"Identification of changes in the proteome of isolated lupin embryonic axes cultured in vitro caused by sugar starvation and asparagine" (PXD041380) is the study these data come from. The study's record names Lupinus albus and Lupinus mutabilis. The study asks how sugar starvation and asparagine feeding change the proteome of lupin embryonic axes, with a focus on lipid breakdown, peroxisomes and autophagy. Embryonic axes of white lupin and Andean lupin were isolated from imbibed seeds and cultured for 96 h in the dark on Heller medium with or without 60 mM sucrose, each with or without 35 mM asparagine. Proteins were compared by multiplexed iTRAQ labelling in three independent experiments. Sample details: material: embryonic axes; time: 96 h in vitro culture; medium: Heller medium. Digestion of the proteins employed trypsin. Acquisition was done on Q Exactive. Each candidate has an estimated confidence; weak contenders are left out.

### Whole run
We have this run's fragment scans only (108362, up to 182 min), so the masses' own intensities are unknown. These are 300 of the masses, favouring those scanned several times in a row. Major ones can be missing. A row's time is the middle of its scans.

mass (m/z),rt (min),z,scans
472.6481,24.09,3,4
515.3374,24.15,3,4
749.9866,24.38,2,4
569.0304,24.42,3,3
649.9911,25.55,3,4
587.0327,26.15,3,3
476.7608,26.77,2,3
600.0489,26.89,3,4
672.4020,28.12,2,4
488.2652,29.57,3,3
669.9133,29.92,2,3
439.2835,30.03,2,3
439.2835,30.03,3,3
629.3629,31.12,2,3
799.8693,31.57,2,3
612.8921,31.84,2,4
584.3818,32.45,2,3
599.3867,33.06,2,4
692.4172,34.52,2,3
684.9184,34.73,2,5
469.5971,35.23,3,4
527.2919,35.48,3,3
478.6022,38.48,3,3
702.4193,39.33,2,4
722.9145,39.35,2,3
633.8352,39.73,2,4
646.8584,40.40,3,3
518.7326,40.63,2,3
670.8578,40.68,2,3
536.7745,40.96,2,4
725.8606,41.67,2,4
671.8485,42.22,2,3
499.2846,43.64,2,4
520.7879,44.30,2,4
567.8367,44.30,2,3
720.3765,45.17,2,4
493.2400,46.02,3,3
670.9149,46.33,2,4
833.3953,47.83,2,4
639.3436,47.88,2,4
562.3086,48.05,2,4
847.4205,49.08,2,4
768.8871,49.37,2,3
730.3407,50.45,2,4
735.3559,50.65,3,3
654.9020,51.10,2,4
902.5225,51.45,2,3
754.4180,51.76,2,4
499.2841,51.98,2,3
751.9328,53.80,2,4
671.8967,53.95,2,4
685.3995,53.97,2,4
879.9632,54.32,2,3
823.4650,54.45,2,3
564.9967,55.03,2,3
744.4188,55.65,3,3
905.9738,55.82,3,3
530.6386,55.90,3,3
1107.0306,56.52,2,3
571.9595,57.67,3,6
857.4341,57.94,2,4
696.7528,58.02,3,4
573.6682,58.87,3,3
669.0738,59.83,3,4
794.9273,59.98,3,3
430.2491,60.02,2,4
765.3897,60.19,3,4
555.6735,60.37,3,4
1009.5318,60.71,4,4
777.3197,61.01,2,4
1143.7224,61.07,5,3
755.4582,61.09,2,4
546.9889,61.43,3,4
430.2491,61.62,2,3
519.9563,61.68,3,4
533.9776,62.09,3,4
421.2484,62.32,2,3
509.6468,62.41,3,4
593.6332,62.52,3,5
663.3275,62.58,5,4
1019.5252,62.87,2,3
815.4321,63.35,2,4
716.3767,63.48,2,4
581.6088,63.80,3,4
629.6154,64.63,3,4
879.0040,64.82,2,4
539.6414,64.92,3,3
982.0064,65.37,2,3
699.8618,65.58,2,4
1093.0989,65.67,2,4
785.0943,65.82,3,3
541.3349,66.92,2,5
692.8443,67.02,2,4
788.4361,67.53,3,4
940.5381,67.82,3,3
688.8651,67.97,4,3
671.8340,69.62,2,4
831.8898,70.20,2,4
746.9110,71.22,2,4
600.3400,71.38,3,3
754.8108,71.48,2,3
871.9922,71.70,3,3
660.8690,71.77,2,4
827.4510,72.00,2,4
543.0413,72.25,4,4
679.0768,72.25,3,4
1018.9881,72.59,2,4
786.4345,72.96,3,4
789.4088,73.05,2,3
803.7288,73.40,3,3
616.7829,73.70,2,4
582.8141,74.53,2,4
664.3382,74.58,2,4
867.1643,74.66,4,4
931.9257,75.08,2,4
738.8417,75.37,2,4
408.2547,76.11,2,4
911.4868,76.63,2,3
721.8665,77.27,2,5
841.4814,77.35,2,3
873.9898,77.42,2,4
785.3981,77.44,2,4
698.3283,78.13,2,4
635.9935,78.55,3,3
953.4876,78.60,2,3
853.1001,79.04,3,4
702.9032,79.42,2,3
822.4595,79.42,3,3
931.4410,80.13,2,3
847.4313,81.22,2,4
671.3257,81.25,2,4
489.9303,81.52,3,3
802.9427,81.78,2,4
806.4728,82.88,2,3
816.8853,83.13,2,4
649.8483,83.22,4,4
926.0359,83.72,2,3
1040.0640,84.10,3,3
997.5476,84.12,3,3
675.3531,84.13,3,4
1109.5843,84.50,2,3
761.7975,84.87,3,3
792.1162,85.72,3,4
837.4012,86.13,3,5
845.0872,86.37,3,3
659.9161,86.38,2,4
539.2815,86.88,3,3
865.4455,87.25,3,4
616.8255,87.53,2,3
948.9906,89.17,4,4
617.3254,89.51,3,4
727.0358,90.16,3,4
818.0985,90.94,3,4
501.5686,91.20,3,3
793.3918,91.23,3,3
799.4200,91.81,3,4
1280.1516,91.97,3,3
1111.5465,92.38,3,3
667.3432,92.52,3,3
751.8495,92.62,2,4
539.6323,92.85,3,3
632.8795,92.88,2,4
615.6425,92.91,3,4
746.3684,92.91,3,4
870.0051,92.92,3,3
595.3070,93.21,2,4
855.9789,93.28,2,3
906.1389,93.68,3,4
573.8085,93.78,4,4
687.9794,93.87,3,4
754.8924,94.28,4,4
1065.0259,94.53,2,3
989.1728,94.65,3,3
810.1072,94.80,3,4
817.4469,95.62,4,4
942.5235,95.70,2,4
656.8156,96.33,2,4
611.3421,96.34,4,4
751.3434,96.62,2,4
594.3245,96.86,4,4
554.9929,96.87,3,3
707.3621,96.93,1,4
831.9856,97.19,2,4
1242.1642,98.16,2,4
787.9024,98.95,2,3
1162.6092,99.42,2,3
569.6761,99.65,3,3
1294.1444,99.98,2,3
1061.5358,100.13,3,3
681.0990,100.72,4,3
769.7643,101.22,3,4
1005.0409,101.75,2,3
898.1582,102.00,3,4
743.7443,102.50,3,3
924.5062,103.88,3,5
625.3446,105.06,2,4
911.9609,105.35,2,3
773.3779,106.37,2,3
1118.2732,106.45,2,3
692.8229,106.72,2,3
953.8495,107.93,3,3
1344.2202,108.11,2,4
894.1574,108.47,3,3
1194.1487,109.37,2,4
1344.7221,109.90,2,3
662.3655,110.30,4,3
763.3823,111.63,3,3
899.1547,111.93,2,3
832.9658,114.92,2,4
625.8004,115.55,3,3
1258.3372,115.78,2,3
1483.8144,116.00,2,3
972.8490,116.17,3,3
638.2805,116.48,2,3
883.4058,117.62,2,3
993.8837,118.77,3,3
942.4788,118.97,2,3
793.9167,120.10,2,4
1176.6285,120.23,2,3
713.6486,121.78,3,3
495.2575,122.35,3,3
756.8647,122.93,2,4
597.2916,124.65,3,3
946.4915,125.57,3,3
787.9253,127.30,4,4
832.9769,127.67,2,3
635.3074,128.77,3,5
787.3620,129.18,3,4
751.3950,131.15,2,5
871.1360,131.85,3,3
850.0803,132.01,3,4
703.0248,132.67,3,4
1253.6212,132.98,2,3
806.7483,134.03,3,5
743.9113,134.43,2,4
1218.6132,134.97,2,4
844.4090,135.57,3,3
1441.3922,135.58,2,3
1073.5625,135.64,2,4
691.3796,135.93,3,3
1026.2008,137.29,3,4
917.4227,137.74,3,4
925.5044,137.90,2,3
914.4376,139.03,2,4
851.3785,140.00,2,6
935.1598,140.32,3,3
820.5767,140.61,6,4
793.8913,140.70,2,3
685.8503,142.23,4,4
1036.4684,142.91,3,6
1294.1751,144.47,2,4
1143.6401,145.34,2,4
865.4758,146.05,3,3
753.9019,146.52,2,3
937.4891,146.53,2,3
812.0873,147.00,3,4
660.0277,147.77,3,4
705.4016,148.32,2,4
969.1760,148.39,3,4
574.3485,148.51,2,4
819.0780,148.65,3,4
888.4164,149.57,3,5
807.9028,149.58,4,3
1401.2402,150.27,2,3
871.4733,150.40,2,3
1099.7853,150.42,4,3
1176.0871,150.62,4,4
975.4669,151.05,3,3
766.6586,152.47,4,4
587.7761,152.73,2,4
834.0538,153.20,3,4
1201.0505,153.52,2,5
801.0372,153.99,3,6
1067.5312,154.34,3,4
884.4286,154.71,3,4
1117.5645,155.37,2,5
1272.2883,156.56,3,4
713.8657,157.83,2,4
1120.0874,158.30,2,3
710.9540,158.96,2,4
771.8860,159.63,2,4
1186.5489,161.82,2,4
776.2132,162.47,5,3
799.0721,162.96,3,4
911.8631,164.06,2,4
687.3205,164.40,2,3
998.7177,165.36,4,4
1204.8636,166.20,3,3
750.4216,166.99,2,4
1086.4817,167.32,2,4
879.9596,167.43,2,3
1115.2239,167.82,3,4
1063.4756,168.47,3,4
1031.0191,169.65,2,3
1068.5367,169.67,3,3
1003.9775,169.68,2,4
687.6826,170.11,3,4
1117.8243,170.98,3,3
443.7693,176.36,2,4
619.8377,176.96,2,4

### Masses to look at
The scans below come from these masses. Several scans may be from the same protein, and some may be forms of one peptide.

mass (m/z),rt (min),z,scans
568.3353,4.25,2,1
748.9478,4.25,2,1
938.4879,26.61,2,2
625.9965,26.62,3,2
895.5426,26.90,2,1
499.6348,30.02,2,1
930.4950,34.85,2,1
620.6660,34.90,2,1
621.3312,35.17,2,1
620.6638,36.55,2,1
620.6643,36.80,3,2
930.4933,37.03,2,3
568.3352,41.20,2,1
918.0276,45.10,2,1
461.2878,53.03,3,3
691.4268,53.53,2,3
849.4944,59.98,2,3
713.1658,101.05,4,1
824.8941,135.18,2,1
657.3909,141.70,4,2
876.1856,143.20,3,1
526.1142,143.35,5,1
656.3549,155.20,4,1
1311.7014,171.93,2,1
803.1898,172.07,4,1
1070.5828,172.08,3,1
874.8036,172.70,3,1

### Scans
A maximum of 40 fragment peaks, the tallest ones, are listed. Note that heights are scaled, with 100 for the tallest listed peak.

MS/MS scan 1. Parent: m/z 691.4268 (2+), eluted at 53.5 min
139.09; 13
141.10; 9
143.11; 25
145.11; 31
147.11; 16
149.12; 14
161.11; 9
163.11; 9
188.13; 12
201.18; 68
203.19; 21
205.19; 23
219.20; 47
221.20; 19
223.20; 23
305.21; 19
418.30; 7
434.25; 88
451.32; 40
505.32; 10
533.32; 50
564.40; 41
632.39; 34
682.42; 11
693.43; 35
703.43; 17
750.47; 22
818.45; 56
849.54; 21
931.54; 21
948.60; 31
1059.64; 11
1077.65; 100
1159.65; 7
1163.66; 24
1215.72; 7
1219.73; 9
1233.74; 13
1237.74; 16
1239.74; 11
Fragment assignments:
451.32 → y1 +K[+304.2054]
564.40 → y2 +L
750.47 → y4 +AD
849.54 → y5 +V
948.60 → y6 +V
434.25 → b1 +[+304.2054]-E
533.32 → b2 +V
632.39 → b3 +V
703.43 → b4 +A
818.45 → b5 +D
931.54 → b6 +L
505.32 → a2
682.42 → precursor-H2O 2+
305.21 → whole tag
Proposed peptide: [+304.2054]-EVVADLK[+304.2054] (prob. 99%)
Source protein: 5-methyltetrahydropteroyltriglutamate--homocysteine S-methyltransferase (Lalb_Chr22g0358901, A0A6A4NH71, Lupinus albus)

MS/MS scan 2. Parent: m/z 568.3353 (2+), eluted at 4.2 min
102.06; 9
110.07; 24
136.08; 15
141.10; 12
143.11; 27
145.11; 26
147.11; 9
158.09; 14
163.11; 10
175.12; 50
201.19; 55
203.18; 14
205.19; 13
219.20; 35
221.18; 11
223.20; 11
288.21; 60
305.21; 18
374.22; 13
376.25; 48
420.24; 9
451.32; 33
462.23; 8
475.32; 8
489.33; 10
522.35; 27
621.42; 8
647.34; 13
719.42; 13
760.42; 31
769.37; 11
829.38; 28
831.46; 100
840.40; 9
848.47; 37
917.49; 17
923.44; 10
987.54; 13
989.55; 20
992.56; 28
Fragment assignments:
175.12 → y1 +R
288.21 → y2 +I
647.34 → y5 +TEE
760.42 → y6 +I
376.25 → b1 +[+304.2054]-A
489.33 → b2 +I
719.42 → b4 +TE
848.47 → b5 +E
158.09 → y1-NH3
305.21 → whole tag
Proposed peptide: [+304.2054]-AITEEIR (prob. 95%)
Source protein: 5-methyltetrahydropteroyltriglutamate--homocysteine S-methyltransferase (Lalb_Chr22g0358901, A0A6A4NH71, Lupinus albus)

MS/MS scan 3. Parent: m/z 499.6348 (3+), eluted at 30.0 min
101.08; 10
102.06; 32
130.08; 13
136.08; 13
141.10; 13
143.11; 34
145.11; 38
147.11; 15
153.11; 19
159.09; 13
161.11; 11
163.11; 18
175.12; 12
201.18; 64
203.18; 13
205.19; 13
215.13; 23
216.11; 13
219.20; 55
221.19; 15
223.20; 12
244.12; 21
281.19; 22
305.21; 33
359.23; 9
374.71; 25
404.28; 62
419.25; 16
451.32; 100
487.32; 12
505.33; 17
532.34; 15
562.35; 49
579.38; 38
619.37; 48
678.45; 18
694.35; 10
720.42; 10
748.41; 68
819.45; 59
Fragment assignments:
451.32 → y1 +K[+304.2054]
579.38 → y2 +Q
678.45 → y3 +V
404.28 → b1 +[+304.2054]-V
505.33 → b2 +T
619.37 → b3 +N
748.41 → b4 +E
819.45 → b5 +A
562.35 → y2-NH3
487.32 → b2-H2O
720.42 → a4
305.21 → whole tag
Proposed peptide: [+304.2054]-VTNEAVQK[+304.2054] (prob. 99%)
Source protein: 5-methyltetrahydropteroyltriglutamate--homocysteine S-methyltransferase (Lalb_Chr22g0358901, A0A6A4NH71, Lupinus albus)

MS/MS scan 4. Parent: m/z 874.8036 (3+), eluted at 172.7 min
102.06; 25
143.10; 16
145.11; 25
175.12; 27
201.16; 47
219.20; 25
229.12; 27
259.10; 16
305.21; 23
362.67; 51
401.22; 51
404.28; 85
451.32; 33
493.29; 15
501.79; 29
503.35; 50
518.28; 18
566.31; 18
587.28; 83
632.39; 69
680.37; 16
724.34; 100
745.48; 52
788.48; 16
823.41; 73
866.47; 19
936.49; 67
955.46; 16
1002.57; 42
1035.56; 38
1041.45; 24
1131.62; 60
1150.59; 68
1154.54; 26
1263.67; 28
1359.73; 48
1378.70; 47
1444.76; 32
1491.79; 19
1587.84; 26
Fragment assignments:
175.12 → y1 +R
401.22 → y3 +PE
587.28 → y5 +GE
724.34 → y6 +H
362.67 → y6 2+
823.41 → y7 +V
936.49 → y8 +L
1035.56 → y9 +V
518.28 → y9 2+
1150.59 → y10 +D
1263.67 → y11 +I
1378.70 → y12 +D
1491.79 → y13 +L
404.28 → b1 +[+304.2054]-V
503.35 → b2 +V
632.39 → b3 +E
745.48 → b4 +L
1002.57 → b6 +QE
1131.62 → b7 +E
1359.73 → b9 +LD
1587.84 → b11 +ID
229.12 → internal VE
Proposed peptide: [+304.2054]-VVELQEELDIDVLVHGEPER (prob. 99%)
Source protein: 5-methyltetrahydropteroyltriglutamate--homocysteine S-methyltransferase (Lalb_Chr22g0358901, A0A6A4NH71, Lupinus albus)

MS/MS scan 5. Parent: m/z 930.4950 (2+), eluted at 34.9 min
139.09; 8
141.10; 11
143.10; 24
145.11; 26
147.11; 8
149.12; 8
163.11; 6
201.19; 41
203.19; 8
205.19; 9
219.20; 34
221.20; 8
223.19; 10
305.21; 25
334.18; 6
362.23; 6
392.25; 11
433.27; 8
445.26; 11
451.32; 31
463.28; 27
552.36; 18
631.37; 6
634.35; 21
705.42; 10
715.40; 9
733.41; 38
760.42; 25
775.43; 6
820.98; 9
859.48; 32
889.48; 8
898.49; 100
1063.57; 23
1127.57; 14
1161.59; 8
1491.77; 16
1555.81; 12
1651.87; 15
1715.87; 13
Fragment assignments:
451.32 → y1 +K[+304.2054]
552.36 → y2 +T
1127.57 → y7
362.23 → b1 +[+304.2054]-G
634.35 → b4 +NAS
733.41 → b5 +V
1161.59 → b9
1063.57 → y7-CH4SO
715.40 → b5-H2O
705.42 → a5
898.49 → precursor-CH4SO 2+
305.21 → whole tag
Proposed peptide: [+304.2054]-GNASVPAMEM[+15.9949]TK[+304.2054] (prob. 95%)
Source protein: 5-methyltetrahydropteroyltriglutamate--homocysteine S-methyltransferase (Lalb_Chr22g0358901, A0A6A4NH71, Lupinus albus)

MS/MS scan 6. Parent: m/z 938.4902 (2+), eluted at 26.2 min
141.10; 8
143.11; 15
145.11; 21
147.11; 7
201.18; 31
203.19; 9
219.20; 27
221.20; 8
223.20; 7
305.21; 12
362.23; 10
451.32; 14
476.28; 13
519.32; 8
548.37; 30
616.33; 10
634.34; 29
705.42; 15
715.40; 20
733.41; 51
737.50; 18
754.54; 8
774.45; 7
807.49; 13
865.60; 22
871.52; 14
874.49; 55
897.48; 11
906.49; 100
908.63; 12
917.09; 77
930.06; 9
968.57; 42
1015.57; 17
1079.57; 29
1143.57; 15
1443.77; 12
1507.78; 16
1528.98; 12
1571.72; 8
Against scan 5, the neutral mass is about 15.99 Da heavier. The peaks in common include scan 5's b1, b4, b5 and y1. Shifted by that mass: that scan's y7 to 1143.57.
Fragment assignments:
451.32 → y1 +K[+304.2054]
1143.57 → y7
362.23 → b1 +[+304.2054]-G
476.28 → b2 +N
634.34 → b4 +AS
733.41 → b5 +V
1079.57 → y7-CH4SO
616.33 → b4-H2O
715.40 → b5-H2O
519.32 → a3
705.42 → a5
906.49 → precursor-CH4SO 2+
305.21 → whole tag
Proposed peptide: [+304.2054]-GNASVPAM[+15.9949]EM[+15.9949]TK[+304.2054] (prob. 90%)
Source protein: 5-methyltetrahydropteroyltriglutamate--homocysteine S-methyltransferase (Lalb_Chr22g0358901, A0A6A4NH71, Lupinus albus)

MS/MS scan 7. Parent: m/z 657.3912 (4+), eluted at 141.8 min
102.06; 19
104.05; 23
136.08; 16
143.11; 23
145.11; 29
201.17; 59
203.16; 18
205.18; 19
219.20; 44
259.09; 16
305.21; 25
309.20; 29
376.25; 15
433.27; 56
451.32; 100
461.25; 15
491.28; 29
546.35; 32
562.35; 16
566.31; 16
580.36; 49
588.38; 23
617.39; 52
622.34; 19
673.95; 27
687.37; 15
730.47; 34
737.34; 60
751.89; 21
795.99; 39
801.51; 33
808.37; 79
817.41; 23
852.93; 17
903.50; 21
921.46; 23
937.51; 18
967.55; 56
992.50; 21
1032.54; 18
Fragment assignments:
451.32 → y1 +K[+304.2054]
580.36 → y2 +E
937.51 → y5 +EDL
433.27 → b1 +[+304.2054]-Q
546.35 → b2 +I
617.39 → b3 +A
730.47 → b4 +L
801.51 → b5 +A
673.95 → b7 2+ +IK[+304.2054]
795.99 → b9 2+ +DE
967.55 → b12 2+ +VED
562.35 → y2-H2O
305.21 → whole tag
Proposed peptide: [+304.2054]-QIALAIK[+304.2054]DEVEDLEK[+304.2054] (prob. 99%)
Source protein: 5-methyltetrahydropteroyltriglutamate--homocysteine S-methyltransferase (Lalb_Chr22g0358901, A0A6A4NH71, Lupinus albus)

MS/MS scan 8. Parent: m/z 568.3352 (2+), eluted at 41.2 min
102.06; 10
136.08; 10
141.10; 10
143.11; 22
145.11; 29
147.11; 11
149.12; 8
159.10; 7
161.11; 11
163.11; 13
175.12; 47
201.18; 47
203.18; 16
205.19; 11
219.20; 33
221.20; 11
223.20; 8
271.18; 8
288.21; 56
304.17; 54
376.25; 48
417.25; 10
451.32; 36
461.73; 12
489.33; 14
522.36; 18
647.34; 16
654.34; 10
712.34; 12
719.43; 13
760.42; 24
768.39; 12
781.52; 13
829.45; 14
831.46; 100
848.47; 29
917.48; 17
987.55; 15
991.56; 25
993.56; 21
The same precursor as scan 2, but 37 min later. The peaks in common include scan 2's b1, b2, b4, b5, y1, y2, y5 and y6.
Fragment assignments:
175.12 → y1 +R
288.21 → y2 +I
417.25 → y3 +E
647.34 → y5 +TE
760.42 → y6 +I
376.25 → b1 +[+304.2054]-A
489.33 → b2 +I
719.43 → b4 +TE
848.47 → b5 +E
271.18 → y2-NH3
Proposed peptide: [+304.2054]-AITEEIR (prob. 99%)
Source protein: 5-methyltetrahydropteroyltriglutamate--homocysteine S-methyltransferase (Lalb_Chr22g0358901, A0A6A4NH71, Lupinus albus)

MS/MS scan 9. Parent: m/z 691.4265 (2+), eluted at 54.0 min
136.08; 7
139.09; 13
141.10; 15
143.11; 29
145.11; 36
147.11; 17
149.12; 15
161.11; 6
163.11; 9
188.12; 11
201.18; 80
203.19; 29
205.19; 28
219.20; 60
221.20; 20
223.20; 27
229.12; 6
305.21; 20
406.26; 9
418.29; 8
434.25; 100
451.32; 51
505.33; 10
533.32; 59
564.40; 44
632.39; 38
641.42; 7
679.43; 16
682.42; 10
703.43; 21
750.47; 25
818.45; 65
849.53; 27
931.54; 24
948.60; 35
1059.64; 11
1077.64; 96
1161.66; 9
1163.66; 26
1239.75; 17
The same precursor as scan 1. Recurring here: that scan's b4, b5, b6, y1, y2, y4, y5 and y6.
Fragment assignments:
451.32 → y1 +K[+304.2054]
564.40 → y2 +L
679.43 → y3 +D
750.47 → y4 +A
849.53 → y5 +V
948.60 → y6 +V
434.25 → b1 +[+304.2054]-E
533.32 → b2 +V
632.39 → b3 +V
703.43 → b4 +A
818.45 → b5 +D
931.54 → b6 +L
406.26 → a1
505.33 → a2
682.42 → precursor-H2O 2+
305.21 → whole tag
Proposed peptide: [+304.2054]-EVVADLK[+304.2054] (prob. 99%)
Source protein: 5-methyltetrahydropteroyltriglutamate--homocysteine S-methyltransferase (Lalb_Chr22g0358901, A0A6A4NH71, Lupinus albus)

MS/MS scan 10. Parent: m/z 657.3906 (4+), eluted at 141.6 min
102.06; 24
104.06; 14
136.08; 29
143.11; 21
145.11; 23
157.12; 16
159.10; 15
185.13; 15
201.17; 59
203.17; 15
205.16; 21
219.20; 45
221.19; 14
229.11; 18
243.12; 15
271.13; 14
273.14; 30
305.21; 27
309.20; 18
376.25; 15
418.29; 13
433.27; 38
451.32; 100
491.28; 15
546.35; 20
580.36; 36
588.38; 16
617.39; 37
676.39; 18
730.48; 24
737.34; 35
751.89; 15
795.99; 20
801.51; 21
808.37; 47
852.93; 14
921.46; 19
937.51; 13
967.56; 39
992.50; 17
The same precursor as scan 7 and at about the same time. The peaks in common include scan 7's b3, b4, b5, b9 2+, b12 2+, y1, y2 and y5.
Fragment assignments:
451.32 → y1 +K[+304.2054]
580.36 → y2 +E
937.51 → y5 +EDL
433.27 → b1 +[+304.2054]-Q
546.35 → b2 +I
617.39 → b3 +A
730.48 → b4 +L
801.51 → b5 +A
795.99 → b9 2+
967.56 → b12 2+ +VED
305.21 → whole tag
Proposed peptide: [+304.2054]-QIALAIK[+304.2054]DEVEDLEK[+304.2054] (prob. 99%)
Source protein: 5-methyltetrahydropteroyltriglutamate--homocysteine S-methyltransferase (Lalb_Chr22g0358901, A0A6A4NH71, Lupinus albus)

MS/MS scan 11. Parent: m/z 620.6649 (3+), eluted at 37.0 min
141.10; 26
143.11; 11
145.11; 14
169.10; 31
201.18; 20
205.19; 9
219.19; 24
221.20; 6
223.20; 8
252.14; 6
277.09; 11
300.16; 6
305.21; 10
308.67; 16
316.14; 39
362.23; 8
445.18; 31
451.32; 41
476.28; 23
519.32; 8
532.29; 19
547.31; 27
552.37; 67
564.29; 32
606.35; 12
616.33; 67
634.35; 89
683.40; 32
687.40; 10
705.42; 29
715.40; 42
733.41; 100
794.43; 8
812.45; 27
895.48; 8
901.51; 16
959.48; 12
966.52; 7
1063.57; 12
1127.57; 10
The same neutral mass as scan 5, in a different charge state, but 2 min later. A modification may sit on another residue here, which would move the fragments between the two sites. Recurring here: that scan's b1, b4, b5, y1, y2 and y7.
Fragment assignments:
451.32 → y1 +K[+304.2054]
552.37 → y2 +T
683.40 → y3 +M
812.45 → y4 +E
959.48 → y5 +M[+15.9949]
1127.57 → y7 +PA
564.29 → y7 2+
362.23 → b1 +[+304.2054]-G
476.28 → b2 +N
547.31 → b3 +A
634.35 → b4 +S
733.41 → b5 +V
901.51 → b7 +PA
794.43 → y4-H2O
895.48 → y5-CH4SO
966.52 → y6-CH4SO
1063.57 → y7-CH4SO
532.29 → y7-CH4SO 2+
616.33 → b4-H2O
715.40 → b5-H2O
519.32 → a3
606.35 → a4
705.42 → a5
277.09 → internal M[+15.9949]E
445.18 → internal PAM[+15.9949]E
305.21 → whole tag
Proposed peptide: [+304.2054]-GNASVPAM[+15.9949]EMTK[+304.2054] (prob. 99%)
Source protein: 5-methyltetrahydropteroyltriglutamate--homocysteine S-methyltransferase (Lalb_Chr22g0358901, A0A6A4NH71, Lupinus albus)

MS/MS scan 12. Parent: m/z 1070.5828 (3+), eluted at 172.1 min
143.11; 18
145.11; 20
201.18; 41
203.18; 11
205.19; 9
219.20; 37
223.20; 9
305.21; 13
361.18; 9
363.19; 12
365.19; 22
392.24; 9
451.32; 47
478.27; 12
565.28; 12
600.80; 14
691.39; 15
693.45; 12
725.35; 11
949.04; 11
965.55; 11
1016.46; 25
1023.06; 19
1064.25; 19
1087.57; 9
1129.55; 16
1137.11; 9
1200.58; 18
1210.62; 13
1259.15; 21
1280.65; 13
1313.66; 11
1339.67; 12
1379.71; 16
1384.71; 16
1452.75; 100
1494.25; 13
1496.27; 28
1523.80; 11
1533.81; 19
Relative to scan 7, this peptide measures about 583.19 Da heavier. Shared peaks include scan 7's y1. Moved by the same mass: that scan's b1 to 1016.46 (b6 here), b2 to 1129.55 (b7 here), b3 to 1200.58 (b8 here), b4 to 1313.66 (b9 here), b5 to 1384.71 (b10 here).
Fragment assignments:
451.32 → y1 +K[+304.2054]
693.45 → y3 +LE
1280.65 → y8
949.04 → y11 2+ +AIK[+304.2054]
392.24 → b1 +[+304.2054]-S
725.35 → b4 +ETC
1016.46 → b6 +YQ
1129.55 → b7 +I
1200.58 → b8 +A
1313.66 → b9 +L
1384.71 → b10 +A
965.55 → b12 2+ +IK[+304.2054]
1023.06 → b13 2+ +D
1087.57 → b14 2+ +E
1137.11 → b15 2+ +V
1259.15 → b17 2+ +ED
305.21 → whole tag
Proposed peptide: [+304.2054]-SETCYQIALAIK[+304.2054]DEVEDLEK[+304.2054] (prob. 99%)
Source protein: 5-methyltetrahydropteroyltriglutamate--homocysteine S-methyltransferase (Lalb_Chr22g0358901, A0A6A4NH71, Lupinus albus)

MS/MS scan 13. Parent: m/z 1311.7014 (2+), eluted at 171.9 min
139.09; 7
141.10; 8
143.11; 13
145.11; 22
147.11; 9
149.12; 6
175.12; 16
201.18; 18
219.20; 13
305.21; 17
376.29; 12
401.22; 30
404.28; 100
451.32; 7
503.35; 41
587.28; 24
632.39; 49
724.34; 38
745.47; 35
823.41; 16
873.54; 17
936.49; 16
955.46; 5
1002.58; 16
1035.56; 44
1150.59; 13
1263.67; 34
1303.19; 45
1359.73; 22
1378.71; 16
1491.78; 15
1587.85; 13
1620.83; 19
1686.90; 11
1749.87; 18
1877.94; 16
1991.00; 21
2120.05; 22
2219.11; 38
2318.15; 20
Same neutral mass as scan 4, in a different charge state. Recurring here: that scan's y6, y7, y8, y9, y10, y11, y12 and y13.
Fragment assignments:
175.12 → y1 +R
401.22 → y3 +PE
587.28 → y5 +GE
724.34 → y6 +H
823.41 → y7 +V
936.49 → y8 +L
1035.56 → y9 +V
1150.59 → y10 +D
1263.67 → y11 +I
1378.71 → y12 +D
1491.78 → y13 +L
1620.83 → y14 +E
1749.87 → y15 +E
1877.94 → y16 +Q
1991.00 → y17 +L
2120.05 → y18 +E
2219.11 → y19 +V
404.28 → b1 +[+304.2054]-V
503.35 → b2 +V
632.39 → b3 +E
745.47 → b4 +L
873.54 → b5 +Q
1002.58 → b6 +E
1359.73 → b9 +ELD
1587.85 → b11 +ID
1686.90 → b12 +V
376.29 → a1
1303.19 → precursor-NH3 2+
305.21 → whole tag
Proposed peptide: [+304.2054]-VVELQEELDIDVLVHGEPER (prob. 99%)
Source protein: 5-methyltetrahydropteroyltriglutamate--homocysteine S-methyltransferase (Lalb_Chr22g0358901, A0A6A4NH71, Lupinus albus)

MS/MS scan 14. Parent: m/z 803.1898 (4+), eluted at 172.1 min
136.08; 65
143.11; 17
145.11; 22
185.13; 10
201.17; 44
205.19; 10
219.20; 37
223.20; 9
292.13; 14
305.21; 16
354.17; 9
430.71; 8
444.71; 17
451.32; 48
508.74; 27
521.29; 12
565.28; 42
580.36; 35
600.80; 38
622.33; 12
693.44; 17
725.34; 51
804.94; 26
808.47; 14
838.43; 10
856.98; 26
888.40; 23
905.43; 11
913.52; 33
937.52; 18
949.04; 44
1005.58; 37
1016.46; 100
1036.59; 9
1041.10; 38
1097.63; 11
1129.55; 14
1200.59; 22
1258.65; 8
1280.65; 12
The same neutral mass as scan 12, in a different charge state and at about the same time. Shared peaks include that scan's b4, b6, b7, b8, y1, y3, y8 and y11 2+.
Fragment assignments:
451.32 → y1 +K[+304.2054]
580.36 → y2 +E
693.44 → y3 +L
808.47 → y4 +D
937.52 → y5 +E
1036.59 → y6 +V
1280.65 → y8 +DE
856.98 → y9 2+ +K[+304.2054]
913.52 → y10 2+ +I
949.04 → y11 2+ +A
1005.58 → y12 2+ +L
1041.10 → y13 2+ +A
1097.63 → y14 2+ +I
521.29 → b2 +[+304.2054]-SE
622.33 → b3 +T
725.34 → b4 +C
888.40 → b5 +Y
1016.46 → b6 +Q
1129.55 → b7 +I
1200.59 → b8 +A
185.13 → internal IA
292.13 → internal YQ
305.21 → whole tag
Proposed peptide: [+304.2054]-SETCYQIALAIK[+304.2054]DEVEDLEK[+304.2054] (prob. 99%)
Source protein: 5-methyltetrahydropteroyltriglutamate--homocysteine S-methyltransferase (Lalb_Chr22g0358901, A0A6A4NH71, Lupinus albus)

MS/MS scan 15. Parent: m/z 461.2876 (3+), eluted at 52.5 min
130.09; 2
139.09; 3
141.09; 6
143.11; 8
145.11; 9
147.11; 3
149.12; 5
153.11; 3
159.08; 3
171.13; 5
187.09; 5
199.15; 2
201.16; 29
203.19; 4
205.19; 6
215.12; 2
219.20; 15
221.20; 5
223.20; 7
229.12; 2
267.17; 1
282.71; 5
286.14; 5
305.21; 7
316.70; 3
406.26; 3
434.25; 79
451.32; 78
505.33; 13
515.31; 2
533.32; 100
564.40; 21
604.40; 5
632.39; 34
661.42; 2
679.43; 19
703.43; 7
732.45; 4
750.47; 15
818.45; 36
The same neutral mass as scan 1, in a different charge state. Recurring here: that scan's b1, b2, b3, b4, b5, y1, y2 and y4.
Fragment assignments:
451.32 → y1 +K[+304.2054]
564.40 → y2 +L
282.71 → y2 2+
679.43 → y3 +D
750.47 → y4 +A
434.25 → b1 +[+304.2054]-E
533.32 → b2 +V
632.39 → b3 +V
703.43 → b4 +A
818.45 → b5 +D
661.42 → y3-H2O
732.45 → y4-H2O
515.31 → b2-H2O
406.26 → a1
505.33 → a2
604.40 → a3
305.21 → whole tag
Proposed peptide: [+304.2054]-EVVADLK[+304.2054] (prob. 99%)
Source protein: 5-methyltetrahydropteroyltriglutamate--homocysteine S-methyltransferase (Lalb_Chr22g0358901, A0A6A4NH71, Lupinus albus)

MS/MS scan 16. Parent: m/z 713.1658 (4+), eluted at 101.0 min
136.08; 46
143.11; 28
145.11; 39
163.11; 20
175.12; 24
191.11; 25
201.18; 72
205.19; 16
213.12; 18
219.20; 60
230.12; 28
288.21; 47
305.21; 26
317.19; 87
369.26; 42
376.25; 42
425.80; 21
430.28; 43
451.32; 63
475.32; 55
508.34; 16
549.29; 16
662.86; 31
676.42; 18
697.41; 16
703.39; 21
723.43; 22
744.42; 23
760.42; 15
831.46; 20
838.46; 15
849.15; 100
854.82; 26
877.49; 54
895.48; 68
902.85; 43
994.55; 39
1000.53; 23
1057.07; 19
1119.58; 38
Relative to scan 2, this peptide measures about 1713.98 Da heavier. Shared peaks include scan 2's y1, y2 and y6.
Fragment assignments:
175.12 → y1 +R
288.21 → y2 +I
760.42 → y6
831.46 → y7 +A
1000.53 → y14 2+
1057.07 → y15 2+ +I
369.26 → b1 2+ +[+304.2054]-K[+304.2054]
425.80 → b2 2+ +I
744.42 → b7 2+
697.41 → b10 3+ +VK[+304.2054]A
854.82 → b14 3+
305.21 → whole tag
Proposed peptide: [+304.2054]-K[+304.2054]ISEEEYVK[+304.2054]AITEEIR (prob. 90%)
Source protein: 5-methyltetrahydropteroyltriglutamate--homocysteine S-methyltransferase (Lalb_Chr22g0358901, A0A6A4NH71, Lupinus albus)

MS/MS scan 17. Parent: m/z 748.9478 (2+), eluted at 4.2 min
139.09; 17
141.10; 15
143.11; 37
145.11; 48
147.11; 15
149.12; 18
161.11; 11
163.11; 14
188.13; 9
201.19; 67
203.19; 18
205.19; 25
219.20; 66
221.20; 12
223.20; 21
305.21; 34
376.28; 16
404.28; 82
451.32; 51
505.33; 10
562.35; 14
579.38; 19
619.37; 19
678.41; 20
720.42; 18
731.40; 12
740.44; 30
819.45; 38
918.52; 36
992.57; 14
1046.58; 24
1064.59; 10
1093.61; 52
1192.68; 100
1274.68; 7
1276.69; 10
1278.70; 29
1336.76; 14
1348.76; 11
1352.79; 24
The same neutral mass as scan 3, in a different charge state, but 26 min earlier. Recurring here: that scan's b1, b2, b3, b5, y1 and y2.
Fragment assignments:
451.32 → y1 +K[+304.2054]
579.38 → y2 +Q
992.57 → y6
1093.61 → y7 +T
404.28 → b1 +[+304.2054]-V
505.33 → b2 +T
619.37 → b3 +N
819.45 → b5 +EA
918.52 → b6 +V
1046.58 → b7 +Q
562.35 → y2-NH3
376.28 → a1
740.44 → precursor-NH3 2+
305.21 → whole tag
Proposed peptide: [+304.2054]-VTNEAVQK[+304.2054] (prob. 99%)
Source protein: 5-methyltetrahydropteroyltriglutamate--homocysteine S-methyltransferase (Lalb_Chr22g0358901, A0A6A4NH71, Lupinus albus)

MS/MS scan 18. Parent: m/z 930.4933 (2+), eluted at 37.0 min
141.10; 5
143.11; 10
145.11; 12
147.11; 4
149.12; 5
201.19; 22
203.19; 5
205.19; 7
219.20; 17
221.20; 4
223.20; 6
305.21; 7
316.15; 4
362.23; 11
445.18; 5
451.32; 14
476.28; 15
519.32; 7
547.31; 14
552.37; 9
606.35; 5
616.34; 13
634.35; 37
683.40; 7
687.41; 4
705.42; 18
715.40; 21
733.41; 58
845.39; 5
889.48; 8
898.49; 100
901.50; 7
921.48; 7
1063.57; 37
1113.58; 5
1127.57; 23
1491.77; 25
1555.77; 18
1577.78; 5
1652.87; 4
Same neutral mass as scan 11, at another charge and at about the same time. The peaks in common include that scan's b3, b4, b5, b7, y1, y2, y3 and y7.
Fragment assignments:
451.32 → y1 +K[+304.2054]
552.37 → y2 +T
683.40 → y3 +M
1127.57 → y7
362.23 → b1 +[+304.2054]-G
476.28 → b2 +N
547.31 → b3 +A
634.35 → b4 +S
733.41 → b5 +V
901.50 → b7 +PA
1063.57 → y7-CH4SO
616.34 → b4-H2O
715.40 → b5-H2O
1113.58 → b9-CH4SO
519.32 → a3
606.35 → a4
705.42 → a5
898.49 → precursor-CH4SO 2+
921.48 → precursor-H2O 2+
445.18 → internal PAM[+15.9949]E
305.21 → whole tag
Proposed peptide: [+304.2054]-GNASVPAM[+15.9949]EMTK[+304.2054] (prob. 95%)
Source protein: 5-methyltetrahydropteroyltriglutamate--homocysteine S-methyltransferase (Lalb_Chr22g0358901, A0A6A4NH71, Lupinus albus)

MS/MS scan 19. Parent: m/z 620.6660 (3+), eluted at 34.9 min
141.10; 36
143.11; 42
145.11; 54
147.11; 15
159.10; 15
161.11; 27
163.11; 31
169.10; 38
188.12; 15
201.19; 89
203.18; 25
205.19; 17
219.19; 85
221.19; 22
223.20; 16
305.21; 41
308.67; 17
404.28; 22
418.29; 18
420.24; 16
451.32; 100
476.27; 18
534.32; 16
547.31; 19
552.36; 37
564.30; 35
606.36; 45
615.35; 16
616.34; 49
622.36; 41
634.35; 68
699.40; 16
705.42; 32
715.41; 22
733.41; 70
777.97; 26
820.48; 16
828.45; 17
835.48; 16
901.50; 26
The same neutral mass as scan 5, in a different charge state and at about the same time. Recurring here: scan 5's b4, b5, y1 and y2.
Fragment assignments:
451.32 → y1 +K[+304.2054]
552.36 → y2 +T
699.40 → y3 +M[+15.9949]
828.45 → y4 +E
476.27 → b2 +[+304.2054]-GN
547.31 → b3 +A
634.35 → b4 +S
733.41 → b5 +V
901.50 → b7 +PA
616.34 → b4-H2O
715.41 → b5-H2O
705.42 → a5
305.21 → whole tag
Proposed peptide: [+304.2054]-GNASVPAMEM[+15.9949]TK[+304.2054] (prob. 99%)
Source protein: 5-methyltetrahydropteroyltriglutamate--homocysteine S-methyltransferase (Lalb_Chr22g0358901, A0A6A4NH71, Lupinus albus)

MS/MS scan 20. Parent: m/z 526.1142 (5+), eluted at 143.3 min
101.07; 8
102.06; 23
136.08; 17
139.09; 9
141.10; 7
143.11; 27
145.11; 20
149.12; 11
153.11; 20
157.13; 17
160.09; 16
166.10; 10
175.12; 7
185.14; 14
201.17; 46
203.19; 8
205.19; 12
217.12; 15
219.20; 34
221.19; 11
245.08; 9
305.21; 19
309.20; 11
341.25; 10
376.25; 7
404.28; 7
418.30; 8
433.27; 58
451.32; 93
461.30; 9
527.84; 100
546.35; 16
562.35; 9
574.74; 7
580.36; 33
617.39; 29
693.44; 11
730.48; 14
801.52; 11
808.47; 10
Same neutral mass as scan 7, at another charge, but 2 min later. Recurring here: that scan's b1, b2, b3, b4, b5, y1 and y2.
Fragment assignments:
451.32 → y1 +K[+304.2054]
580.36 → y2 +E
693.44 → y3 +L
808.47 → y4 +D
433.27 → b1 +[+304.2054]-Q
546.35 → b2 +I
617.39 → b3 +A
730.48 → b4 +L
801.52 → b5 +A
562.35 → y2-H2O
305.21 → whole tag
Proposed peptide: [+304.2054]-QIALAIK[+304.2054]DEVEDLEK[+304.2054] (prob. 99%)
Source protein: 5-methyltetrahydropteroyltriglutamate--homocysteine S-methyltransferase (Lalb_Chr22g0358901, A0A6A4NH71, Lupinus albus)

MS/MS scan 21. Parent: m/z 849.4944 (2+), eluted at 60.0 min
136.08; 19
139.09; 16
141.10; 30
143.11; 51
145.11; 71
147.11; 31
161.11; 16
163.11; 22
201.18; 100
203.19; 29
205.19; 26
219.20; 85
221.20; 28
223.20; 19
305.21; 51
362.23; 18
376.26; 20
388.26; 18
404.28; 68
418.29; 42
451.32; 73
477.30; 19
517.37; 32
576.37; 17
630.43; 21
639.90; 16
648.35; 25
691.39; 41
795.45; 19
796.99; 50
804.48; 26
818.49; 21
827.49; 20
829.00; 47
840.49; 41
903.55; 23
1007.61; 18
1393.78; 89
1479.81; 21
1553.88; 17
Fragment assignments:
451.32 → y1 +K[+304.2054]
795.45 → y4 +NET
1007.61 → y6 +LV
477.30 → b2 +[+304.2054]-TA
576.37 → b3 +V
691.39 → b4 +D
804.48 → b5 +L
903.55 → b6 +V
840.49 → precursor-H2O 2+
305.21 → whole tag
Proposed peptide: [+304.2054]-TAVDLVNETK[+304.2054] (prob. 99%)
Source protein: 5-methyltetrahydropteroyltriglutamate--homocysteine S-methyltransferase (Lalb_Chr22g0358901, A0A6A4NH71, Lupinus albus)

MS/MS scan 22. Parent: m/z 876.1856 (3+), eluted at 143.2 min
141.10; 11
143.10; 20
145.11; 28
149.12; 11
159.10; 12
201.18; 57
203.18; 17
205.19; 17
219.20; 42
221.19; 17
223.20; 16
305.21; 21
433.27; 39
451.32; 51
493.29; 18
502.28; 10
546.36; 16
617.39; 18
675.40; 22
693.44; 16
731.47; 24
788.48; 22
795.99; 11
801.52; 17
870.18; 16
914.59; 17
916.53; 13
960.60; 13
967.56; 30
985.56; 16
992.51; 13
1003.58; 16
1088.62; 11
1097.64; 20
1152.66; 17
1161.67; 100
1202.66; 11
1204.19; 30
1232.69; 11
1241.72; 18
The same neutral mass as scan 20, in a different charge state and at about the same time. Shared peaks include scan 20's b1, b2, b3, b5, y1 and y3.
Fragment assignments:
451.32 → y1 +K[+304.2054]
693.44 → y3 +LE
1097.64 → y14 2+
433.27 → b1 +[+304.2054]-Q
546.36 → b2 +I
617.39 → b3 +A
801.52 → b5 +LA
914.59 → b6 +I
731.47 → b8 2+ +K[+304.2054]D
795.99 → b9 2+ +E
967.56 → b12 2+ +VED
1088.62 → b14 2+ +LE
870.18 → precursor-H2O 3+
305.21 → whole tag
Proposed peptide: [+304.2054]-QIALAIK[+304.2054]DEVEDLEK[+304.2054] (prob. 99%)
Source protein: 5-methyltetrahydropteroyltriglutamate--homocysteine S-methyltransferase (Lalb_Chr22g0358901, A0A6A4NH71, Lupinus albus)

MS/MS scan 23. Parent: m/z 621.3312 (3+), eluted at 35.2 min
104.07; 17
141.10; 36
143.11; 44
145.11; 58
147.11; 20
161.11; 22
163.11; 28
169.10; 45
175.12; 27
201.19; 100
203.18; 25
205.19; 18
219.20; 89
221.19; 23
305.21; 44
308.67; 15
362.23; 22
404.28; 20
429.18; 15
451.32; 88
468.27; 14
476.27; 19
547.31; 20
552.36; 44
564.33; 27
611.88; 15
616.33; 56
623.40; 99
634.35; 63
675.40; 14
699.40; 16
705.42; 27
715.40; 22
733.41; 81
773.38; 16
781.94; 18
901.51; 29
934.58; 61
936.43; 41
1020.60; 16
Fragment assignments:
451.32 → y1 +K[+304.2054]
552.36 → y2 +T
699.40 → y3 +M[+15.9949]
362.23 → b1 +[+304.2054]-G
476.27 → b2 +N
547.31 → b3 +A
634.35 → b4 +S
733.41 → b5 +V
901.51 → b7 +PA
616.33 → b4-H2O
715.40 → b5-H2O
705.42 → a5
429.18 → internal PAME
305.21 → whole tag
Proposed peptide: [+304.2054]-GNASVPAMEM[+15.9949]TK[+304.2054] isolated at M+2 (prob. 90%); or [+304.2054]-GNASVPAM[+15.9949]EMTK[+304.2054] isolated at M+2 (prob. 5%)
Too few site-determining ions to place the modification firmly.
Source protein: 5-methyltetrahydropteroyltriglutamate--homocysteine S-methyltransferase (Lalb_Chr22g0358901, A0A6A4NH71, Lupinus albus)

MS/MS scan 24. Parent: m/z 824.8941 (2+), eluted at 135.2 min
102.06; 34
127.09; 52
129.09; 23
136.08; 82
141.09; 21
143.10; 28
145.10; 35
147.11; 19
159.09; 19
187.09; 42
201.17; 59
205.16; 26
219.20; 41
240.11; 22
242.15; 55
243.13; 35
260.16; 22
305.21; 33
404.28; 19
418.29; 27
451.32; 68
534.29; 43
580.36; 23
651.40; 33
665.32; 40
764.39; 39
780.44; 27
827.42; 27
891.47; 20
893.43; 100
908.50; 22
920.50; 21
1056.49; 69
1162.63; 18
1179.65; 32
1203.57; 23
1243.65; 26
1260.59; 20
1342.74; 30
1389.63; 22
Fragment assignments:
260.16 → y2 +QL
534.29 → b2 +[+304.2054]-ND
665.32 → b3 +M
764.39 → b4 +V
893.43 → b5 +E
1056.49 → b6 +Y
1203.57 → b7 +F
1260.59 → b8 +G
1389.63 → b9 +E
242.15 → y2-H2O
243.13 → y2-NH3
305.21 → whole tag
Proposed peptide: [+304.2054]-NDMVEYFGEQL (prob. 99%)
Source protein: 5-methyltetrahydropteroyltriglutamate--homocysteine S-methyltransferase (Lalb_Chr22g0358901, A0A6A4NH71, Lupinus albus)

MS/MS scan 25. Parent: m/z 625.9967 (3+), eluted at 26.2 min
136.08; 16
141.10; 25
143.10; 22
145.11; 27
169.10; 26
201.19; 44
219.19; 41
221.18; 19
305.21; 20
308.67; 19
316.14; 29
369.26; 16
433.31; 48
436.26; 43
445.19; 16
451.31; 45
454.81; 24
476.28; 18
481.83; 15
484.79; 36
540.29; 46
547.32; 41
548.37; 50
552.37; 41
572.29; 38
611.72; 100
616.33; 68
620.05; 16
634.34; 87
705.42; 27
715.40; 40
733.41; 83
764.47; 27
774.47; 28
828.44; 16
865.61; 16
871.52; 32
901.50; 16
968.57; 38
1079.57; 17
Same neutral mass as scan 6, at another charge and at about the same time. Shared peaks include scan 6's b2, b4, b5 and y1.
Fragment assignments:
451.31 → y1 +K[+304.2054]
552.37 → y2 +T
828.44 → y4 +EM[+15.9949]
572.29 → y7 2+ +PAM[+15.9949]
476.28 → b2 +[+304.2054]-GN
634.34 → b4 +AS
733.41 → b5 +V
901.50 → b7 +PA
433.31 → y1-H2O
1079.57 → y7-CH4SO
540.29 → y7-CH4SO 2+
616.33 → b4-H2O
715.40 → b5-H2O
705.42 → a5
305.21 → whole tag
Proposed peptide: [+304.2054]-GNASVPAM[+15.9949]EM[+15.9949]TK[+304.2054] (prob. 99%)
Source protein: 5-methyltetrahydropteroyltriglutamate--homocysteine S-methyltransferase (Lalb_Chr22g0358901, A0A6A4NH71, Lupinus albus)

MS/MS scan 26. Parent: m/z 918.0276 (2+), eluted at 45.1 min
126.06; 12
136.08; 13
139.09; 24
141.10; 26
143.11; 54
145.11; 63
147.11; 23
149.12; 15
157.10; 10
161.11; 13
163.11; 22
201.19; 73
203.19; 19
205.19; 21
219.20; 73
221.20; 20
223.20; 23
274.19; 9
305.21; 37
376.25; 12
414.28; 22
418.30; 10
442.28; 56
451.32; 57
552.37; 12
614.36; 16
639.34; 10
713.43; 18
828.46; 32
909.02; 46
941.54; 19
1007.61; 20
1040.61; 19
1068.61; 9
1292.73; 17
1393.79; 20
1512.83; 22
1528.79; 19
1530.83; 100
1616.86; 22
Compared with scan 21, this peptide measures about 137.07 Da heavier. Recurring here: scan 21's y1 and y6. Shifted by that mass: scan 21's b2 to 614.36 (b3 here), b3 to 713.43 (b4 here), b4 to 828.46 (b5 here), b5 to 941.54 (b6 here), b6 to 1040.61 (b7 here).
Fragment assignments:
451.32 → y1 +K[+304.2054]
552.37 → y2 +T
1007.61 → y6
1292.73 → y9 +AVD
1393.79 → y10 +T
442.28 → b1 +[+304.2054]-H
614.36 → b3 +TA
713.43 → b4 +V
828.46 → b5 +D
941.54 → b6 +L
1040.61 → b7 +V
414.28 → a1
909.02 → precursor-H2O 2+
305.21 → whole tag
Proposed peptide: [+304.2054]-HTAVDLVNETK[+304.2054] (prob. 99%)
Source protein: 5-methyltetrahydropteroyltriglutamate--homocysteine S-methyltransferase (Lalb_Chr22g0358901, A0A6A4NH71, Lupinus albus)

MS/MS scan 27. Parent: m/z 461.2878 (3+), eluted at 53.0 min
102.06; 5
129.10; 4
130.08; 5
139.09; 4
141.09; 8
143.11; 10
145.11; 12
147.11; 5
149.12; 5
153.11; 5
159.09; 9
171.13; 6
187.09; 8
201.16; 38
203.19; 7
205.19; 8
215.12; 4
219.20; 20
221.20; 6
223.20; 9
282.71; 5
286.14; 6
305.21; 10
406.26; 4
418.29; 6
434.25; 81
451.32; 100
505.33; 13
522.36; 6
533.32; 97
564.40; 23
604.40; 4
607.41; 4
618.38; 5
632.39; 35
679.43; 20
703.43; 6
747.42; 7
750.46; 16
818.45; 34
Same precursor as scan 15. The peaks in common include scan 15's b3, b4, b5, y1, y2, y2 2+, y3 and y4.
Fragment assignments:
451.32 → y1 +K[+304.2054]
564.40 → y2 +L
282.71 → y2 2+
679.43 → y3 +D
750.46 → y4 +A
434.25 → b1 +[+304.2054]-E
533.32 → b2 +V
632.39 → b3 +V
703.43 → b4 +A
818.45 → b5 +D
406.26 → a1
505.33 → a2
604.40 → a3
305.21 → whole tag
Proposed peptide: [+304.2054]-EVVADLK[+304.2054] (prob. 99%)
Source protein: 5-methyltetrahydropteroyltriglutamate--homocysteine S-methyltransferase (Lalb_Chr22g0358901, A0A6A4NH71, Lupinus albus)

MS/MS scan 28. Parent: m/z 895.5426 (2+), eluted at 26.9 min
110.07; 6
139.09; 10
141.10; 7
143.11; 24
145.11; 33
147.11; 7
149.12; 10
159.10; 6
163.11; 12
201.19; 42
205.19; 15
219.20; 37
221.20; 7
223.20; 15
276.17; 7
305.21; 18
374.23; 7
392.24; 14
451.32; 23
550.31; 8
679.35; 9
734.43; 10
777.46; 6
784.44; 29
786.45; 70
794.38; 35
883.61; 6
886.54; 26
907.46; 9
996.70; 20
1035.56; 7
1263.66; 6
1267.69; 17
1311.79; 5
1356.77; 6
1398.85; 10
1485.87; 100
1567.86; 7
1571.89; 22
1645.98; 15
Fragment assignments:
451.32 → y1 +K[+304.2054]
883.61 → y2 +K[+304.2054]
996.70 → y3 +L
1311.79 → y6 +AED
1398.85 → y7 +S
392.24 → b1 +[+304.2054]-S
550.31 → b3 +SA
679.35 → b4 +E
794.38 → b5 +D
907.46 → b6 +L
886.54 → precursor-H2O 2+
305.21 → whole tag
Proposed peptide: [+304.2054]-SSAEDLK[+304.2054]K[+304.2054] (prob. 99%)
Source protein: 5-methyltetrahydropteroyltriglutamate--homocysteine S-methyltransferase (Lalb_Chr22g0358901, A0A6A4NH71, Lupinus albus)

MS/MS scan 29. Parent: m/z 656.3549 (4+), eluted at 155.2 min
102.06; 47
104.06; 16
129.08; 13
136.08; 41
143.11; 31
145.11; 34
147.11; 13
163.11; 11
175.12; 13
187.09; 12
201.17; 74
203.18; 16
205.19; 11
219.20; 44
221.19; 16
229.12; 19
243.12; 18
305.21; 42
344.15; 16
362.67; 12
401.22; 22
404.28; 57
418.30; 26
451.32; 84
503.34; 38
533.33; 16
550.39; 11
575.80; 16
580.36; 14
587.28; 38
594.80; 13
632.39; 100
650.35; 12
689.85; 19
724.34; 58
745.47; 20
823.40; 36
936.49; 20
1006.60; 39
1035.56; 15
Same neutral mass as scan 4, in a different charge state, but 18 min earlier. Shared peaks include that scan's y1, y3, y5, y6, y6 2+, y7, y8 and y9.
Fragment assignments:
175.12 → y1 +R
401.22 → y3 +PE
587.28 → y5 +GE
724.34 → y6 +H
362.67 → y6 2+
823.40 → y7 +V
936.49 → y8 +L
1035.56 → y9 +V
575.80 → y10 2+ +D
689.85 → y12 2+ +DI
404.28 → b1 +[+304.2054]-V
632.39 → b3 +VE
344.15 → internal DID
305.21 → whole tag
Proposed peptide: [+304.2054]-VVELQEELDIDVLVHGEPER (prob. 99%)
Source protein: 5-methyltetrahydropteroyltriglutamate--homocysteine S-methyltransferase (Lalb_Chr22g0358901, A0A6A4NH71, Lupinus albus)

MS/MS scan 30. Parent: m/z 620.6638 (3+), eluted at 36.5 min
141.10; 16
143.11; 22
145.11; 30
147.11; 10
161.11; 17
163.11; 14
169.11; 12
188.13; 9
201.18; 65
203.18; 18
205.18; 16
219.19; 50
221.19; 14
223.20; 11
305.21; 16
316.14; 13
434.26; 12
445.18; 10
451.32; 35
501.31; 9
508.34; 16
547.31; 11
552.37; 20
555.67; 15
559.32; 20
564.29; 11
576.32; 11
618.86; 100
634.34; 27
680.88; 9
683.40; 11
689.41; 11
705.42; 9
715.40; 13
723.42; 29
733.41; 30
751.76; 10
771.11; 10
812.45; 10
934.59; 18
Same neutral mass as scan 18, at another charge and at about the same time. The peaks in common include scan 18's b3, b4, b5, y1, y2 and y3.
Fragment assignments:
451.32 → y1 +K[+304.2054]
552.37 → y2 +T
683.40 → y3 +M
812.45 → y4 +E
564.29 → y7 2+ +PAM[+15.9949]
547.31 → b3 +[+304.2054]-GNA
634.34 → b4 +S
733.41 → b5 +V
715.40 → b5-H2O
705.42 → a5
445.18 → internal PAM[+15.9949]E
305.21 → whole tag
Proposed peptide: [+304.2054]-GNASVPAM[+15.9949]EMTK[+304.2054] (prob. 99%)
Source protein: 5-methyltetrahydropteroyltriglutamate--homocysteine S-methyltransferase (Lalb_Chr22g0358901, A0A6A4NH71, Lupinus albus)

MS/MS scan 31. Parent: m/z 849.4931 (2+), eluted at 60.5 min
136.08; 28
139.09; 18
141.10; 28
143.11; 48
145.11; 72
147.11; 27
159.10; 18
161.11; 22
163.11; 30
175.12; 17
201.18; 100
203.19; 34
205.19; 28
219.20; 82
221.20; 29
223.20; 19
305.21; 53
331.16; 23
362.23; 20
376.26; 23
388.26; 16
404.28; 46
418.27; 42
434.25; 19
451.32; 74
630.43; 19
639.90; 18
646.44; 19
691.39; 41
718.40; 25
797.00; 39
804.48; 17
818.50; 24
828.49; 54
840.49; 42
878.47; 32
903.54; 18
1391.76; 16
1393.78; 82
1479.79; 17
The same precursor as scan 21. The peaks in common include scan 21's b4, b5, b6 and y1.
Fragment assignments:
451.32 → y1 +K[+304.2054]
691.39 → b4
804.48 → b5 +L
903.54 → b6 +V
840.49 → precursor-H2O 2+
305.21 → whole tag
Proposed peptide: [+304.2054]-TAVDLVNETK[+304.2054] (prob. 65%)
Source protein: 5-methyltetrahydropteroyltriglutamate--homocysteine S-methyltransferase (Lalb_Chr22g0358901, A0A6A4NH71, Lupinus albus), if the peptide is right

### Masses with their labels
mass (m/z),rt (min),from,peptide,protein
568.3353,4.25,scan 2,[+304.2054]-AITEEIR,5-methyltetrahydropteroyltriglutamate--homocysteine S-methyltransferase (A0A6A4NH71)
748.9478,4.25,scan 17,[+304.2054]-VTNEAVQK[+304.2054],5-methyltetrahydropteroyltriglutamate--homocysteine S-methyltransferase (A0A6A4NH71)
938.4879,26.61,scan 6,[+304.2054]-GNASVPAM[+15.9949]EM[+15.9949]TK[+304.2054],5-methyltetrahydropteroyltriglutamate--homocysteine S-methyltransferase (A0A6A4NH71)
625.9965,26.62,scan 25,[+304.2054]-GNASVPAM[+15.9949]EM[+15.9949]TK[+304.2054],5-methyltetrahydropteroyltriglutamate--homocysteine S-methyltransferase (A0A6A4NH71)
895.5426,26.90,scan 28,[+304.2054]-SSAEDLK[+304.2054]K[+304.2054],5-methyltetrahydropteroyltriglutamate--homocysteine S-methyltransferase (A0A6A4NH71)
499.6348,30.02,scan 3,[+304.2054]-VTNEAVQK[+304.2054],5-methyltetrahydropteroyltriglutamate--homocysteine S-methyltransferase (A0A6A4NH71)
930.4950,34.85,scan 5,[+304.2054]-GNASVPAMEM[+15.9949]TK[+304.2054],5-methyltetrahydropteroyltriglutamate--homocysteine S-methyltransferase (A0A6A4NH71)
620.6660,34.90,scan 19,[+304.2054]-GNASVPAMEM[+15.9949]TK[+304.2054],5-methyltetrahydropteroyltriglutamate--homocysteine S-methyltransferase (A0A6A4NH71)
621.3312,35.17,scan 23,[+304.2054]-GNASVPAMEM[+15.9949]TK[+304.2054] isolated at M+2 (site uncertain),5-methyltetrahydropteroyltriglutamate--homocysteine S-methyltransferase (A0A6A4NH71)
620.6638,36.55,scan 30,[+304.2054]-GNASVPAM[+15.9949]EMTK[+304.2054],5-methyltetrahydropteroyltriglutamate--homocysteine S-methyltransferase (A0A6A4NH71)
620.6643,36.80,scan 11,[+304.2054]-GNASVPAM[+15.9949]EMTK[+304.2054],5-methyltetrahydropteroyltriglutamate--homocysteine S-methyltransferase (A0A6A4NH71)
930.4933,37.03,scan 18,[+304.2054]-GNASVPAM[+15.9949]EMTK[+304.2054],5-methyltetrahydropteroyltriglutamate--homocysteine S-methyltransferase (A0A6A4NH71)
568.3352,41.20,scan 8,[+304.2054]-AITEEIR,5-methyltetrahydropteroyltriglutamate--homocysteine S-methyltransferase (A0A6A4NH71)
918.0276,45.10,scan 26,[+304.2054]-HTAVDLVNETK[+304.2054],5-methyltetrahydropteroyltriglutamate--homocysteine S-methyltransferase (A0A6A4NH71)
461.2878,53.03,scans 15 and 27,[+304.2054]-EVVADLK[+304.2054],5-methyltetrahydropteroyltriglutamate--homocysteine S-methyltransferase (A0A6A4NH71)
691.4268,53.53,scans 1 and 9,[+304.2054]-EVVADLK[+304.2054],5-methyltetrahydropteroyltriglutamate--homocysteine S-methyltransferase (A0A6A4NH71)
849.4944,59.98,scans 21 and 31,[+304.2054]-TAVDLVNETK[+304.2054],5-methyltetrahydropteroyltriglutamate--homocysteine S-methyltransferase (A0A6A4NH71)
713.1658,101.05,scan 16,[+304.2054]-K[+304.2054]ISEEEYVK[+304.2054]AITEEIR,5-methyltetrahydropteroyltriglutamate--homocysteine S-methyltransferase (A0A6A4NH71)
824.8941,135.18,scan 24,[+304.2054]-NDMVEYFGEQL,5-methyltetrahydropteroyltriglutamate--homocysteine S-methyltransferase (A0A6A4NH71)
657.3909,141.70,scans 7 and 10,[+304.2054]-QIALAIK[+304.2054]DEVEDLEK[+304.2054],5-methyltetrahydropteroyltriglutamate--homocysteine S-methyltransferase (A0A6A4NH71)
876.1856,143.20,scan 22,[+304.2054]-QIALAIK[+304.2054]DEVEDLEK[+304.2054],5-methyltetrahydropteroyltriglutamate--homocysteine S-methyltransferase (A0A6A4NH71)
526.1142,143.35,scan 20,[+304.2054]-QIALAIK[+304.2054]DEVEDLEK[+304.2054],5-methyltetrahydropteroyltriglutamate--homocysteine S-methyltransferase (A0A6A4NH71)
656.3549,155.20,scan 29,[+304.2054]-VVELQEELDIDVLVHGEPER,5-methyltetrahydropteroyltriglutamate--homocysteine S-methyltransferase (A0A6A4NH71)
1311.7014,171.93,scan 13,[+304.2054]-VVELQEELDIDVLVHGEPER,5-methyltetrahydropteroyltriglutamate--homocysteine S-methyltransferase (A0A6A4NH71)
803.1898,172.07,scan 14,[+304.2054]-SETCYQIALAIK[+304.2054]DEVEDLEK[+304.2054],5-methyltetrahydropteroyltriglutamate--homocysteine S-methyltransferase (A0A6A4NH71)
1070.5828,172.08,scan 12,[+304.2054]-SETCYQIALAIK[+304.2054]DEVEDLEK[+304.2054],5-methyltetrahydropteroyltriglutamate--homocysteine S-methyltransferase (A0A6A4NH71)
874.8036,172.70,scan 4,[+304.2054]-VVELQEELDIDVLVHGEPER,5-methyltetrahydropteroyltriglutamate--homocysteine S-methyltransferase (A0A6A4NH71)

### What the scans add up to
- Scans 1, 2, 3, 4, 5, 6, 7, 8, 9, 10, 11, 12, 13, 14, 15, 16, 17, 18, 19, 20, 21, 22, 23, 24, 25, 26, 27, 28, 29 and 30: 12 peptides of 5-methyltetrahydropteroyltriglutamate--homocysteine S-methyltransferase (Lalb_Chr22g0358901, A0A6A4NH71, Lupinus albus). These scans cover residues 29-36, 100-111, 190-196, 332-342, 393-400, 457-472, 474-504 and 577-596 of its 763 residues. Scan 31 may belong here too.